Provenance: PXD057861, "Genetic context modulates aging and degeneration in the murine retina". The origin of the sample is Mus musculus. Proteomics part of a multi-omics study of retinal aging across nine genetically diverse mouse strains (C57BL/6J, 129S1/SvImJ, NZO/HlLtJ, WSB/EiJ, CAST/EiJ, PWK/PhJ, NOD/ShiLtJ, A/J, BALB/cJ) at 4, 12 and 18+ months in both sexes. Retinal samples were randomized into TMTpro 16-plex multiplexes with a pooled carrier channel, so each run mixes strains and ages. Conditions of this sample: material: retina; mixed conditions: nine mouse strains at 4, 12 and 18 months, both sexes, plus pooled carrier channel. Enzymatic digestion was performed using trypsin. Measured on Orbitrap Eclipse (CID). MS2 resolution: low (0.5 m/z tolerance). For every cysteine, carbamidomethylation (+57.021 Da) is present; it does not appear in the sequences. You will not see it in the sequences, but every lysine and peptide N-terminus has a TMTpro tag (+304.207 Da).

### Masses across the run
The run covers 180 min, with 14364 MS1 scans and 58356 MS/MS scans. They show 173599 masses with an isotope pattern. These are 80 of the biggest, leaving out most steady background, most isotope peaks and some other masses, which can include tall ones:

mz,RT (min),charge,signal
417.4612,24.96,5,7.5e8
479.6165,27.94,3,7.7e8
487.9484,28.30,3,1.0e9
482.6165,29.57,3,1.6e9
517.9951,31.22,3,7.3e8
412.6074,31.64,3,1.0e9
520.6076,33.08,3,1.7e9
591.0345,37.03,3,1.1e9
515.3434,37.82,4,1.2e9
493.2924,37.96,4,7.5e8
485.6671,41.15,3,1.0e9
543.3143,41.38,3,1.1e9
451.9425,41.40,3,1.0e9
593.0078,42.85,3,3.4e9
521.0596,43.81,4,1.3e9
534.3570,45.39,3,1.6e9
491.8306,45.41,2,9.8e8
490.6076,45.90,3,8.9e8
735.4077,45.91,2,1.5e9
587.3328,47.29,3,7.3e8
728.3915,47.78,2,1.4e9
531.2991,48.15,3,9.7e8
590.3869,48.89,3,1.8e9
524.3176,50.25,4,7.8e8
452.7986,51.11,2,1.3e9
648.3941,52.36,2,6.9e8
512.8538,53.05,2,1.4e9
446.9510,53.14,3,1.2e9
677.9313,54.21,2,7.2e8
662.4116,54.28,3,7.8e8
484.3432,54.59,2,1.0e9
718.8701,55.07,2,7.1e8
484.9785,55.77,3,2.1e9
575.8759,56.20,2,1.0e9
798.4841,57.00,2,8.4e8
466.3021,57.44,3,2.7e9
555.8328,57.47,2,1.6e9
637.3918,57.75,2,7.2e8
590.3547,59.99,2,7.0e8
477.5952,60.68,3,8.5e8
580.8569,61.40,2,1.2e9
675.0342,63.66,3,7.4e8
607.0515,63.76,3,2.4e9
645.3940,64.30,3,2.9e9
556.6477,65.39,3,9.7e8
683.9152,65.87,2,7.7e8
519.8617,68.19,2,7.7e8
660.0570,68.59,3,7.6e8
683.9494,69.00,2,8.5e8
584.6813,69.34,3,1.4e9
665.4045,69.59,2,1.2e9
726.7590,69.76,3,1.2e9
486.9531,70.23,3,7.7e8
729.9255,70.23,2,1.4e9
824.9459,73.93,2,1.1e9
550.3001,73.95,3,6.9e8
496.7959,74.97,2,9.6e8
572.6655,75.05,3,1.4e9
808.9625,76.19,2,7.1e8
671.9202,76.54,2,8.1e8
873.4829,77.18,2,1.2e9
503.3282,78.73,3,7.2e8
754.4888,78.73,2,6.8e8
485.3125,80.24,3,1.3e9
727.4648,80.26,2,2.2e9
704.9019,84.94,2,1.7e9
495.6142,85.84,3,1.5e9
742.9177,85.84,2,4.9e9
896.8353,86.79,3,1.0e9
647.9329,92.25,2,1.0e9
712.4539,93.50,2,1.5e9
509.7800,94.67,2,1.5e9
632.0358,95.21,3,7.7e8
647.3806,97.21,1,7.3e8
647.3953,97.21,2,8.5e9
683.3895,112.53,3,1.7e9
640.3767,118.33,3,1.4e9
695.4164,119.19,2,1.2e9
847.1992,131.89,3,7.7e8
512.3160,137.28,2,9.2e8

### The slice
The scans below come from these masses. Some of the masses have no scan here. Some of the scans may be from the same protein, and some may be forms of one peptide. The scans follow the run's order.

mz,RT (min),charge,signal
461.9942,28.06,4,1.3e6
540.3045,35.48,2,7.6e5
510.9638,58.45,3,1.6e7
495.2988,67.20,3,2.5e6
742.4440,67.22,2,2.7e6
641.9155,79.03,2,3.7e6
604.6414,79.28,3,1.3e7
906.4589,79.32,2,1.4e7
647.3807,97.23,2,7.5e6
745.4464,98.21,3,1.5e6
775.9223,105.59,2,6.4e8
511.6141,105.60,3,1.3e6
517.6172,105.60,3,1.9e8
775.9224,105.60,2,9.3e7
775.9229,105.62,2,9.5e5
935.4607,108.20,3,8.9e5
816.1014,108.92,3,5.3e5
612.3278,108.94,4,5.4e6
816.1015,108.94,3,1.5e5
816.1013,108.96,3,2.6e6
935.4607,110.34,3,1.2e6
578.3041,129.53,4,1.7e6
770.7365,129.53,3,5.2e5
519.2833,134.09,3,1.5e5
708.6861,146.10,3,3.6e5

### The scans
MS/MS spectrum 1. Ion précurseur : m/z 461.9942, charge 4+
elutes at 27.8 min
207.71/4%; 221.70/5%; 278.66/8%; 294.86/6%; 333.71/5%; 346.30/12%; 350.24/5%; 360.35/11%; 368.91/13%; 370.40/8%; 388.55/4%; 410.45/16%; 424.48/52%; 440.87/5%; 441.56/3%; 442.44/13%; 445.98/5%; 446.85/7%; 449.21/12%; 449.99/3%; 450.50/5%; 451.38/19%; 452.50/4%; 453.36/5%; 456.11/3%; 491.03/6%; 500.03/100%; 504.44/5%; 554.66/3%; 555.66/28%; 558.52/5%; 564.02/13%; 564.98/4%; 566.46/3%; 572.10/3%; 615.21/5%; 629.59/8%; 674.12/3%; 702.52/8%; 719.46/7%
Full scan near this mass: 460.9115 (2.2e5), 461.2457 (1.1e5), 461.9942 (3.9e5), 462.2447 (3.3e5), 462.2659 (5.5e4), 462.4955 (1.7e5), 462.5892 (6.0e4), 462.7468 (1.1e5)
Candidate sequences:
1) HGGYQPSD[-18.0106]EHK 50%
2) HGGYQPSDE[-18.0106]HK 25%
3) HGGYQPS[-18.0106]DEHK 15%
The peaks do not settle the modification site.
Protein: Creatine kinase B-type (Ckb, Q04447)
Interpreted peaks, assuming the first: 360.35 (b4++) | 424.48 (b5++) | 442.44 (b1 or y5-H2O++) | 451.38 (y1 or y5++) | 500.03 (y6++) | 564.02 (y7++) | 629.59 (b9++) | 674.12 (y9++) | 702.52 (y10++) | 719.46 (b4)

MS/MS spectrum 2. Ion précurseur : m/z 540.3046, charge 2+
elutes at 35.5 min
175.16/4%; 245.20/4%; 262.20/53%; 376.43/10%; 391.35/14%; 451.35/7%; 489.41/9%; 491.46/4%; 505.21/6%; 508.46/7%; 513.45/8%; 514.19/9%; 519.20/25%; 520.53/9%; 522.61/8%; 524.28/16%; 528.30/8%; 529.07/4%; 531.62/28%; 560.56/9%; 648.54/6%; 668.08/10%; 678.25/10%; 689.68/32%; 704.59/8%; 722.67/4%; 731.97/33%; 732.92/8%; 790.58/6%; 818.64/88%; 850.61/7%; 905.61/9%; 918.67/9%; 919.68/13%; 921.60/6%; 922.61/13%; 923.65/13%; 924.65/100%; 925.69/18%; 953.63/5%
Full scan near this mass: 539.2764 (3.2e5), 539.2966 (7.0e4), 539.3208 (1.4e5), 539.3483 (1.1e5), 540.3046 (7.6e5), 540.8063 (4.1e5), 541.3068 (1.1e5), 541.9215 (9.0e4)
Candidate sequences:
1) ALAEESR 50%
2) AELAESR 45%
The fragments do not clearly separate these candidates.
Protein: Coiled-coil domain-containing protein 126 (Ccdc126, Q8BIS8), if the peptide is right
Interpreted peaks, assuming the first: 175.16 (y1) | 245.20 (y2-NH3) | 262.20 (y2) | 376.43 (b1) | 391.35 (y3) | 489.41 (b2) | 520.53 (y4) | 531.62 (precursor-H2O++) | 560.56 (b3) | 689.68 (b4) | 704.59 (y6) | 790.58 (a5) | 818.64 (b5) | 905.61 (b6)

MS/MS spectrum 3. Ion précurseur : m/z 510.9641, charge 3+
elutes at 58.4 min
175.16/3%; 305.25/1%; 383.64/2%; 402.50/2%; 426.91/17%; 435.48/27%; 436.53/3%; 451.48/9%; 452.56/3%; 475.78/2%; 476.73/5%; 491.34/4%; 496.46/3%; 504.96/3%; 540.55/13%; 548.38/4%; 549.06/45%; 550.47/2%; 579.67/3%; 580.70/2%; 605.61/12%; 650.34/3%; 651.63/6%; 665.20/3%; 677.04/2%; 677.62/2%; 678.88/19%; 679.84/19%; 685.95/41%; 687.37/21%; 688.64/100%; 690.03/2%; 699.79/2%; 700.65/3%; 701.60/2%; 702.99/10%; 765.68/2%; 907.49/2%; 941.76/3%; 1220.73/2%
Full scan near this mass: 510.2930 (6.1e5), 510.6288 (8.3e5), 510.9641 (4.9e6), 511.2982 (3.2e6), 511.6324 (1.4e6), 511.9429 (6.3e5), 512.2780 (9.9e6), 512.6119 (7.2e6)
Candidate sequences:
1) QFEGSAGVK 80%
Protein: Breast cancer type 2 susceptibility protein homolog (Brca2, P97929), if the peptide is right
Interpreted peaks: 426.91 (b5++) | 451.48 (y1) | 452.56 (y1 M+1) | 476.73 (y7++) | 491.34 (b7++) | 550.47 (y2)

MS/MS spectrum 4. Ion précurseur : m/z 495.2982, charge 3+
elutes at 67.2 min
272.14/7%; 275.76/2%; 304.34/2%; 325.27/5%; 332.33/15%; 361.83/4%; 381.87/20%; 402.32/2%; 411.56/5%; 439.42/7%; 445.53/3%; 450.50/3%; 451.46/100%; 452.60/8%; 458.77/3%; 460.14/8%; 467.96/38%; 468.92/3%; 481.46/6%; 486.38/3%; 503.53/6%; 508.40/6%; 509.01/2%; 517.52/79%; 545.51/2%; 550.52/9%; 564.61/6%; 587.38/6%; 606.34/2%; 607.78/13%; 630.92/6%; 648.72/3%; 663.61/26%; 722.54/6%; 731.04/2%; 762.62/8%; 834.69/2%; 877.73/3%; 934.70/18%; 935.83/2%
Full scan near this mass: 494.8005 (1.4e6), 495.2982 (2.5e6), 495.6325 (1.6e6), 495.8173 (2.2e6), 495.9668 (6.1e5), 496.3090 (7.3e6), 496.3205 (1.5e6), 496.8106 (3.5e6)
Candidate sequences:
1) QMVVDGVK 99%
Protein: Creatine kinase B-type (Ckb, Q04447)
Interpreted peaks: 332.33 (b3++) | 361.83 (y4++) | 381.87 (b4++) | 411.56 (y5++) | 439.42 (b5++) | 451.46 (y1) | 452.60 (y1 M+1) | 467.96 (b6++) | 517.52 (b7++) | 550.52 (y2) | 564.61 (b2) | 607.78 (y3) | 663.61 (b3) | 722.54 (y4) | 762.62 (b4) | 877.73 (b5) | 934.70 (b6) | 935.83 (b6 M+1)

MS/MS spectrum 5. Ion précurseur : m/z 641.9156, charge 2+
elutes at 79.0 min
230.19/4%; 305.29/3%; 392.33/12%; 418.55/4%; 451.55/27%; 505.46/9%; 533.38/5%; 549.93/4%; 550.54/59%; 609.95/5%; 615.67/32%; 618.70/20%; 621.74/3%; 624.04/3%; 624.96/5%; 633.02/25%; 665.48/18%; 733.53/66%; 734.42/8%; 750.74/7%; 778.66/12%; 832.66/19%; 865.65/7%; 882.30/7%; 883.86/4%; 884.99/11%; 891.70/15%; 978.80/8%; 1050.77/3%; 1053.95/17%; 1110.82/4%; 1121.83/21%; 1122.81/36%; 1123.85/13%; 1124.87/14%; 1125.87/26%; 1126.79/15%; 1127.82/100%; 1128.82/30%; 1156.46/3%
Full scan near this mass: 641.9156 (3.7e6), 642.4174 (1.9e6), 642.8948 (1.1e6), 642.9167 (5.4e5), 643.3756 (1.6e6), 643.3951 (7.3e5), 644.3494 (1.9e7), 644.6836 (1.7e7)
Candidate sequences: not identified

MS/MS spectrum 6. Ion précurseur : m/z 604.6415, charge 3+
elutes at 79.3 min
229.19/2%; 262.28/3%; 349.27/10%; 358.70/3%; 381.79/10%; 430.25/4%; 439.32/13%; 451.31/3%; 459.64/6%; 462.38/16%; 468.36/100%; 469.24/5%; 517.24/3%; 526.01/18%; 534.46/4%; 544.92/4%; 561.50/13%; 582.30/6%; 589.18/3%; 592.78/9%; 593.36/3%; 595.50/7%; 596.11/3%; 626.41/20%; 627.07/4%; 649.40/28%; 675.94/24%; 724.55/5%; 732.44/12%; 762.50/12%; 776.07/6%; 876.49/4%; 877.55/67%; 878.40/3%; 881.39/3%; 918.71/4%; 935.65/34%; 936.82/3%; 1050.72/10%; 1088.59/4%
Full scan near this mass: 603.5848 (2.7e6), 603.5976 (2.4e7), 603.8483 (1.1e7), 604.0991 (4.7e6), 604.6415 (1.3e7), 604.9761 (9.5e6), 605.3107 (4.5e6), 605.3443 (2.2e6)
Candidate sequences:
1) GGDDLDPNYVLSSR 99%
Protein: Creatine kinase B-type (Ckb, Q04447) (or a close relative)
Interpreted peaks: 262.28 (y2) | 349.27 (y3) | 381.79 (b5++) | 439.32 (b6++) | 462.38 (y4) | 468.36 (y8++) | 526.01 (y9++) | 534.46 (b3) | 544.92 (b8++) | 561.50 (y5) | 582.30 (y10++) | 626.41 (b9++) | 649.40 (b4) | 675.94 (b10++) | 724.55 (y6) | 732.44 (b11++) | 762.50 (b5) | 776.07 (b12++) | 877.55 (b6) | 878.40 (b6 M+1) | 935.65 (y8) | 936.82 (y8 M+1) | 1050.72 (y9) | 1088.59 (b8)

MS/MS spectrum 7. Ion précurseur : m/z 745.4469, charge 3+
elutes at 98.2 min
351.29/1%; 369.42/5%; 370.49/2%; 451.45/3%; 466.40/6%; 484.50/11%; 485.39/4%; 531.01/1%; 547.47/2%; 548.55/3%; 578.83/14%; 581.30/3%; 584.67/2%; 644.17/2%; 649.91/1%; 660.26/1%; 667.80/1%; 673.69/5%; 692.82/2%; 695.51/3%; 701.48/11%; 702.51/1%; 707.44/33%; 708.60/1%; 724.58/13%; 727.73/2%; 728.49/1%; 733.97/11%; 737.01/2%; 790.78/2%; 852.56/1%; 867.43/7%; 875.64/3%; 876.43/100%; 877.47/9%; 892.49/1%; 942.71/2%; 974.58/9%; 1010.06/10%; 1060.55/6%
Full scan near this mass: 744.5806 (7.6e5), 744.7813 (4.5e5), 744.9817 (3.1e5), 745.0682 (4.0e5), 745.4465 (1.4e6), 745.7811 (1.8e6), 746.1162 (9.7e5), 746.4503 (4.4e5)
Candidate sequences: no reliable match

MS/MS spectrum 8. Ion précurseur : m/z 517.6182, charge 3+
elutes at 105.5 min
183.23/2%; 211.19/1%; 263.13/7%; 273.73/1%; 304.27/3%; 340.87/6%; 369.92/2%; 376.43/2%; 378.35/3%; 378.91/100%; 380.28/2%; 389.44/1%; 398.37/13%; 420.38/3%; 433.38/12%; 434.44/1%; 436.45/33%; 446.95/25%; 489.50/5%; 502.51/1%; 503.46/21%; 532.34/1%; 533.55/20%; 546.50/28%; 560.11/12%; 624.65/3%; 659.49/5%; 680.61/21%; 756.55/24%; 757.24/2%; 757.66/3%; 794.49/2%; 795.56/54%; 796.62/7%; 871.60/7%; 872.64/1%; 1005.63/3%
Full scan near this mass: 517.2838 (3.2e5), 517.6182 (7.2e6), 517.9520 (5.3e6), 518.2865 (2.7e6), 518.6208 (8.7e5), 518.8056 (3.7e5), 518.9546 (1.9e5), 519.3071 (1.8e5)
Candidate sequences:
1) DLFDPIIEER 99%
Protein: Creatine kinase B-type (Ckb, Q04447)
Interpreted peaks: 304.27 (y2) | 340.87 (b3++) | 378.91 (y6++) | 398.37 (b4++) | 420.38 (b1) | 433.38 (y3) | 434.44 (y3 M+1) | 436.45 (y7++) | 446.95 (b5++) | 503.46 (b6++) | 533.55 (b2) | 546.50 (y4) | 560.11 (b7++) | 624.65 (b8++) | 659.49 (y5) | 680.61 (b3) | 756.55 (y6) | 795.56 (b4) | 796.62 (b4 M+1) | 871.60 (y7) | 872.64 (y7 M+1) | 1005.63 (b6)

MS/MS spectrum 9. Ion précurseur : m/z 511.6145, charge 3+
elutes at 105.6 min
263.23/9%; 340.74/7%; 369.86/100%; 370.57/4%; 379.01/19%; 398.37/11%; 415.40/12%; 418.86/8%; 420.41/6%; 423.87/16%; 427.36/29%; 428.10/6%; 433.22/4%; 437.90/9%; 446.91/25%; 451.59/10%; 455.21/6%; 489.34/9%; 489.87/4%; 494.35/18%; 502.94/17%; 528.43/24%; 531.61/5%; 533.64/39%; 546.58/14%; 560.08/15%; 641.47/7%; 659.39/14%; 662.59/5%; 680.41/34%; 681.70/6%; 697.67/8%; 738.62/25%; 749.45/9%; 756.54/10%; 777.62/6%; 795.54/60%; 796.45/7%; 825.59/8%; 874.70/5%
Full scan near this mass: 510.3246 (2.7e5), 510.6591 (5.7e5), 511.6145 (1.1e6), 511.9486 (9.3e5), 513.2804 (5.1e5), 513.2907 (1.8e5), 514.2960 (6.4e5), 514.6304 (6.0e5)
Candidate sequences:
1) DLFDPIIEE[-18.0106]R 20%
2) DLFDPIIE[-18.0106]ER 20%
3) DLFD[-18.0106]PIIEER 10%
The peaks do not settle the modification site.
Protein: Creatine kinase B-type (Ckb, Q04447), if the peptide is right
Interpreted peaks, assuming the first: 369.86 (y6++) | 398.37 (y3-NH3 or b4++) | 415.40 (y3) | 420.41 (b1) | 427.36 (y7++) | 437.90 (b5-H2O++) | 446.91 (b5++) | 528.43 (y4) | 533.64 (b2) | 560.08 (b7++) | 641.47 (y5) | 662.59 (b3-H2O) | 738.62 (y6) | 777.62 (b4-H2O) | 795.54 (b4) | 796.45 (b4 M+1) | 874.70 (b5-H2O)

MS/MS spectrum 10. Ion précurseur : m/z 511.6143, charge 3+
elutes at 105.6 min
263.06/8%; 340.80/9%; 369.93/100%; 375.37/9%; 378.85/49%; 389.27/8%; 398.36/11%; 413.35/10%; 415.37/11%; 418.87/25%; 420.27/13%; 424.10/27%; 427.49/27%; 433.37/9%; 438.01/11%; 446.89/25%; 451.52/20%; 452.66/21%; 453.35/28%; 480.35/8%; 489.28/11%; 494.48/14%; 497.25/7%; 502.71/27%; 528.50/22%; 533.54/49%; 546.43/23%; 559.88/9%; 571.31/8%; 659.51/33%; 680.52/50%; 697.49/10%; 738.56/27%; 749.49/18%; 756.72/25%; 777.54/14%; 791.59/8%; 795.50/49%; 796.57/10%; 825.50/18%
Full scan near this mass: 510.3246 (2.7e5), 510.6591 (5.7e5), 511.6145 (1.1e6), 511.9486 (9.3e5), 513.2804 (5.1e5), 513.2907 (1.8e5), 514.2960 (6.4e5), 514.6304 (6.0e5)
Compared with scan 8, this peptide measures about 18.01 Da lighter. Recurring here: that scan's b1, b2, b3, y3, y4, y5 and y6++. Shifted by that mass, divided by the ion's charge: scan 8's b4 to 777.54, b5++ to 438.01, b6++ to 494.48, y7++ to 427.49.
Candidate sequences:
1) DLFD[-18.0106]PIIEER 75%
2) DLFDPIIE[-18.0106]ER 5%
3) DLFDPIIEE[-18.0106]R 5%
The peaks do not settle the modification site.
Protein: Creatine kinase B-type (Ckb, Q04447)
Interpreted peaks, assuming the first: 369.93 (y6-H2O++) | 378.85 (y6++) | 420.27 (b1) | 427.49 (y7++) | 433.37 (y3) | 438.01 (b5++) | 494.48 (b6++) | 533.54 (b2) | 546.43 (y4) | 659.51 (y5) | 680.52 (b3) | 738.56 (y6-H2O) | 749.49 (a4) | 777.54 (b4)

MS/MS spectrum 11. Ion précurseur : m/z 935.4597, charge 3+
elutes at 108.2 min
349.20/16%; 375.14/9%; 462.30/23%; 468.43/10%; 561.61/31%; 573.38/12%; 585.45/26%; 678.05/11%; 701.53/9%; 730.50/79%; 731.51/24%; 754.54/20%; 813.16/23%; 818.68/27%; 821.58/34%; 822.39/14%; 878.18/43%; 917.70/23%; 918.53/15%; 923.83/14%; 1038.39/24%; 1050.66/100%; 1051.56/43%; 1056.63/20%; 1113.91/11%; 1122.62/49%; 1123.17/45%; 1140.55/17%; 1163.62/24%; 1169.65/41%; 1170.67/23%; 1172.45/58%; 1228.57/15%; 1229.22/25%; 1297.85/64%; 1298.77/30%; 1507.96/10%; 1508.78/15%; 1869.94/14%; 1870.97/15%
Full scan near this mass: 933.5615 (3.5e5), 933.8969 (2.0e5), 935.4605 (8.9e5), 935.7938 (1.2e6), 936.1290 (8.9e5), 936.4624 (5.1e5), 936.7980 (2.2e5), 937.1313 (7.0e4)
Candidate sequences:
1) TD[-18.0106]LNPDNLQGGDDLDPNYVLSSR 25%
2) T[-18.0106]DLNPDNLQGGDDLDPNYVLSSR 15%
The peaks do not settle the modification site.
Protein: Creatine kinase B-type (Ckb, Q04447), if the peptide is right
Interpreted peaks, assuming the first: 349.20 (y3) | 462.30 (y4) | 468.43 (y8++) | 561.61 (y5) | 585.45 (b8++) | 678.05 (b10++) | 730.50 (b4) | 731.51 (b4 M+1) | 754.54 (y14++) | 818.68 (y15++) | 821.58 (b13++) | 878.18 (b14++) | 917.70 (y8-H2O) | 918.53 (y8-H2O M+1) | 1038.39 (y19++) | 1050.66 (y9) | 1051.56 (y9 M+1) | 1056.63 (b7) | 1113.91 (b18-H2O++) | 1122.62 (b18++) | 1163.62 (y10) | 1169.65 (b8) | 1170.67 (b8 M+1) | 1172.45 (b19++) | 1228.57 (b20++) | 1297.85 (b9) | 1298.77 (b9 M+1) | 1507.96 (y14) | 1508.78 (b12-H2O) | 1869.94 (b15) | 1870.97 (b15 M+1)

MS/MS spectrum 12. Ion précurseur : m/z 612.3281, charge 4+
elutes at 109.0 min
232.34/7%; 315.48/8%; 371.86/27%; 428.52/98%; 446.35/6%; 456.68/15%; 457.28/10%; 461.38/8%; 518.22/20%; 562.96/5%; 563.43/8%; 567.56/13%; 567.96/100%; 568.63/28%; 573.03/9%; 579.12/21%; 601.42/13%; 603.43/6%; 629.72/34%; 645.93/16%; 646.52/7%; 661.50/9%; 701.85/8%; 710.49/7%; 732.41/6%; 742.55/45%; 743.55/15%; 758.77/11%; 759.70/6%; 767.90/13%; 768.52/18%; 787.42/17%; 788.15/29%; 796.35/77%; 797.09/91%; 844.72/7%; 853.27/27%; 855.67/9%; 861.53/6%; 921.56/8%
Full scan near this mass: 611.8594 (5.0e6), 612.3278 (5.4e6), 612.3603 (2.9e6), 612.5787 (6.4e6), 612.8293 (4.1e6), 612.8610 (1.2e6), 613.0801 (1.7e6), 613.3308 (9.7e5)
Candidate sequences:
1) PGGLLLGDEAPNFEANTTIGR 99%
Protein: Peroxiredoxin-6 (Prdx6, O08709)
Interpreted peaks: 232.34 (y2) | 371.86 (b5++) | 446.35 (y4) | 579.12 (b9++) | 601.42 (y11-H2O++ or a4) | 629.72 (b4) | 645.93 (y12++) | 661.50 (y6) | 710.49 (y13++) | 732.41 (y7) | 742.55 (b5) | 743.55 (b5 M+1) | 767.90 (y14++) | 787.42 (y15-H2O++) | 796.35 (y15++) | 853.27 (y16++) | 855.67 (b6) | 861.53 (y8)

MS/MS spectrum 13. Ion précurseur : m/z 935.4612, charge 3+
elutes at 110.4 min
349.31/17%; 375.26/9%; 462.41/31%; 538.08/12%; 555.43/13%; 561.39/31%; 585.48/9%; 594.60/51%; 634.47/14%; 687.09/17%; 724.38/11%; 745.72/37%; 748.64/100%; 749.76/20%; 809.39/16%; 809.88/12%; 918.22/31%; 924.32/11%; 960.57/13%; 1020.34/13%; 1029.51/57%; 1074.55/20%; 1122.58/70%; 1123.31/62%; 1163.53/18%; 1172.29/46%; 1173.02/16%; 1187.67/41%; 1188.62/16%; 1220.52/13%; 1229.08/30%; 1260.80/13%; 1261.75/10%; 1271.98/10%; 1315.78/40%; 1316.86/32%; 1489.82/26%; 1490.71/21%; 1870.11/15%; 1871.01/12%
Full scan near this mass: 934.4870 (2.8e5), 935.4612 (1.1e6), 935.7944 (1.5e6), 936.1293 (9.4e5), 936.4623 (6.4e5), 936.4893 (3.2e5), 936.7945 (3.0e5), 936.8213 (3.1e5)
Relative to scan 6, this peptide measures about 992.46 Da heavier. The peaks in common include scan 6's y3, y4, y5 and y6. Shifted by that mass, divided by the ion's charge: that scan's b6 to 1870.11 (b15 here), b9++ to 1122.58 (b18++ here), b10++ to 1172.29 (b19++ here), b11++ to 1229.08 (b20++ here), b12++ to 1271.98 (b21++ here).
Candidate sequences:
1) TDLNPDNLQGGDD[-18.0106]LDPNYVLSSR 50%
2) TDLNPDNLQGGD[-18.0106]DLDPNYVLSSR 30%
3) TDLNPDNLQGGDDLD[-18.0106]PNYVLSSR 5%
The peaks do not settle the modification site.
Protein: Creatine kinase B-type (Ckb, Q04447)
Interpreted peaks, assuming the first: 349.31 (y3) | 462.41 (y4) | 538.08 (b7++) | 561.39 (y5) | 594.60 (b8++) | 634.47 (b3) | 687.09 (b10++) | 724.38 (y6) | 745.72 (y14++) | 748.64 (b4) | 749.76 (b4 M+1) | 809.39 (y15++) | 960.57 (b6) | 1074.55 (b7) | 1122.58 (b18++) | 1172.29 (b19++) | 1187.67 (b8) | 1188.62 (b8 M+1) | 1229.08 (b20++) | 1260.80 (y11) | 1261.75 (y11 M+1) | 1271.98 (b21++) | 1315.78 (b9 or b22++) | 1489.82 (y14) | 1490.71 (y14 M+1) | 1870.11 (b15) | 1871.01 (b15 M+1)

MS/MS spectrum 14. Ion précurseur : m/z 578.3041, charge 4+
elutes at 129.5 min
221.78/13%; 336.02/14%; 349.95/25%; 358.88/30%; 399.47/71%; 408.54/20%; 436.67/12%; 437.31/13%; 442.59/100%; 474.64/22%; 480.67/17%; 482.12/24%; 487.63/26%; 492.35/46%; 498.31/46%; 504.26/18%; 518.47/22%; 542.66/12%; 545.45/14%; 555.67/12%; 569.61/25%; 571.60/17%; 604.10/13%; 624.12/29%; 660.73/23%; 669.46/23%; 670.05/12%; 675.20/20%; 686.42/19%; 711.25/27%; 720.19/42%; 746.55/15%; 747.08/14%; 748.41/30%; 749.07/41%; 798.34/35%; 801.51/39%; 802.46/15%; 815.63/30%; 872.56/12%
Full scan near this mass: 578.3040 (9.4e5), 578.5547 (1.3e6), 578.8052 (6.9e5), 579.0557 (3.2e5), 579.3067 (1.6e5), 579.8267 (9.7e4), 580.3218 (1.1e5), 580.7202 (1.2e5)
Candidate sequences:
1) VNPTVFFDITADDEPLGR 99%
Protein: Peptidyl-prolyl cis-trans isomerase A (Ppia, P17742)
Interpreted peaks: 221.78 (y4++) | 358.88 (b4++) | 487.63 (y9++) | 518.47 (b2) | 660.73 (b9-H2O++) | 669.46 (b9++ or y6-NH3) | 675.20 (y12++) | 686.42 (y6) | 711.25 (b10-H2O++) | 720.19 (b10++) | 746.55 (b11-H2O++) | 748.41 (y13++) | 798.34 (y14++) | 801.51 (y7) | 802.46 (y7 M+1) | 815.63 (b5) | 872.56 (y8)

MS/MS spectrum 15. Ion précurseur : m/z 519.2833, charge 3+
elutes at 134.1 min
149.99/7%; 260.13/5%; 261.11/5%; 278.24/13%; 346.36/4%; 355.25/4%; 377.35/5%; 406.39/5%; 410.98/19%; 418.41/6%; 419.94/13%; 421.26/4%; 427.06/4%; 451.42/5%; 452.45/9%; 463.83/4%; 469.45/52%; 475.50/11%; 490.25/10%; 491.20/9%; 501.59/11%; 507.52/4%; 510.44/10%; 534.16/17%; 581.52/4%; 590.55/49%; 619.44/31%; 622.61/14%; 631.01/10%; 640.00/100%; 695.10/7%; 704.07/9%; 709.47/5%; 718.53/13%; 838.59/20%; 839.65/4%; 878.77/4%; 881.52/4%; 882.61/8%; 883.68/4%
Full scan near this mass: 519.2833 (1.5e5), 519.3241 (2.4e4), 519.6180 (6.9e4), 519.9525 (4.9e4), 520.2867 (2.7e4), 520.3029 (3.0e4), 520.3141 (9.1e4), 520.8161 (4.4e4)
Candidate sequences:
1) LGFSEVELVQM 99%
Protein: Creatine kinase B-type (Ckb, Q04447)
Interpreted peaks: 260.13 (y2-H2O) | 278.24 (y2) | 377.35 (y3) | 410.98 (b5-H2O++) | 418.41 (b1) | 419.94 (b5++) | 469.45 (b6++) | 475.50 (b2) | 490.25 (y4) | 534.16 (b7++) | 581.52 (b8-H2O++) | 590.55 (b8++) | 619.44 (y5) | 622.61 (b3) | 631.01 (b9-H2O++) | 640.00 (b9++) | 695.10 (b10-H2O++) | 704.07 (b10++) | 709.47 (b4) | 718.53 (y6) | 838.59 (b5) | 839.65 (b5 M+1)

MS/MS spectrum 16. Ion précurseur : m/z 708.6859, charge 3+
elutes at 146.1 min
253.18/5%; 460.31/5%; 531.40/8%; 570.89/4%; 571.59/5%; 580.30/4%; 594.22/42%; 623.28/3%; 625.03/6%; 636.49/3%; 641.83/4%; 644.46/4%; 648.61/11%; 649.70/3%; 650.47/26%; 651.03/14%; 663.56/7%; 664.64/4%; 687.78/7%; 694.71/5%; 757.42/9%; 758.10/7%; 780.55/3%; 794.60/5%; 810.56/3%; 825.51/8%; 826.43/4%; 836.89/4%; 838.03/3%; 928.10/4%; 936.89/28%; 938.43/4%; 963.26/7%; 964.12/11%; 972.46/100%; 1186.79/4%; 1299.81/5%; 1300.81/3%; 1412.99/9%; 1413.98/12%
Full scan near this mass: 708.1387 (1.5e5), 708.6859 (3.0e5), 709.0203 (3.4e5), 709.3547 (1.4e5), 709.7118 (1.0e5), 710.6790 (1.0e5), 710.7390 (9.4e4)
Candidate sequences:
1) SGTIFDNFLITNDEAY 90%
Protein: Calreticulin (Calr, P14211)
Interpreted peaks: 253.18 (y2) | 594.22 (b8++) | 650.47 (b9++) | 663.56 (b4) | 757.42 (b11++) | 810.56 (b5) | 825.51 (y7) | 826.43 (y7 M+1) | 936.89 (b14++) | 938.43 (y8) | 963.26 (b15-H2O++) | 972.46 (b15++) | 1186.79 (b8) | 1299.81 (b9) | 1300.81 (b9 M+1) | 1412.99 (b10)

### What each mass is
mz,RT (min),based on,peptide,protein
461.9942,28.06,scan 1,HGGYQPSD[-18.0106]EHK (site uncertain),Ckb
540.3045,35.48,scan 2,ALAEESR (uncertain),"Ccdc126, if the peptide is right"
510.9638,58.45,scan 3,QFEGSAGVK (uncertain),"Brca2, if the peptide is right"
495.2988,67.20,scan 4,QMVVDGVK,Ckb
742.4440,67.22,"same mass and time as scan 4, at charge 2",QMVVDGVK,Ckb
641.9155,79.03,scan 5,not assigned,-
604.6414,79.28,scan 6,GGDDLDPNYVLSSR,Ckb (or a close relative)
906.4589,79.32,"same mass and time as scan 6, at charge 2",GGDDLDPNYVLSSR,Ckb (or a close relative)
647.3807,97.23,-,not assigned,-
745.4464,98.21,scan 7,not assigned,-
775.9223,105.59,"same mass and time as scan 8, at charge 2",DLFDPIIEER,Ckb
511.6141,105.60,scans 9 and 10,DLFD[-18.0106]PIIEER (site uncertain),Ckb
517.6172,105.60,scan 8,DLFDPIIEER,Ckb
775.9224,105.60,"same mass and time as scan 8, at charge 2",DLFDPIIEER,Ckb
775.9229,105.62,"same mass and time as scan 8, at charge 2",DLFDPIIEER,Ckb
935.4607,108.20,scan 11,TD[-18.0106]LNPDNLQGGDDLDPNYVLSSR (only a guess),"Ckb, if the peptide is right"
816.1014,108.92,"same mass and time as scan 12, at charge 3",PGGLLLGDEAPNFEANTTIGR,Prdx6
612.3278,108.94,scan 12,PGGLLLGDEAPNFEANTTIGR,Prdx6
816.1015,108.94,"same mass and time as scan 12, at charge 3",PGGLLLGDEAPNFEANTTIGR,Prdx6
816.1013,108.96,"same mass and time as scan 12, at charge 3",PGGLLLGDEAPNFEANTTIGR,Prdx6
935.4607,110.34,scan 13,TDLNPDNLQGGDD[-18.0106]LDPNYVLSSR (site uncertain),Ckb
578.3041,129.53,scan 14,VNPTVFFDITADDEPLGR,Ppia
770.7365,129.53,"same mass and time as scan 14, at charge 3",VNPTVFFDITADDEPLGR,Ppia
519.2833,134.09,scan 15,LGFSEVELVQM,Ckb
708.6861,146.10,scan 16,SGTIFDNFLITNDEAY,Calr

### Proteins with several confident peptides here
- Scans 1, 4, 6, 8, 10, 13 and 15: 6 peptides of Creatine kinase B-type (Ckb, Q04447). These scans cover residues 87-130 and 342-358 of its 381 residues. 1 of the peptides could also come from a close relative. Scans 9 and 11 may belong here too.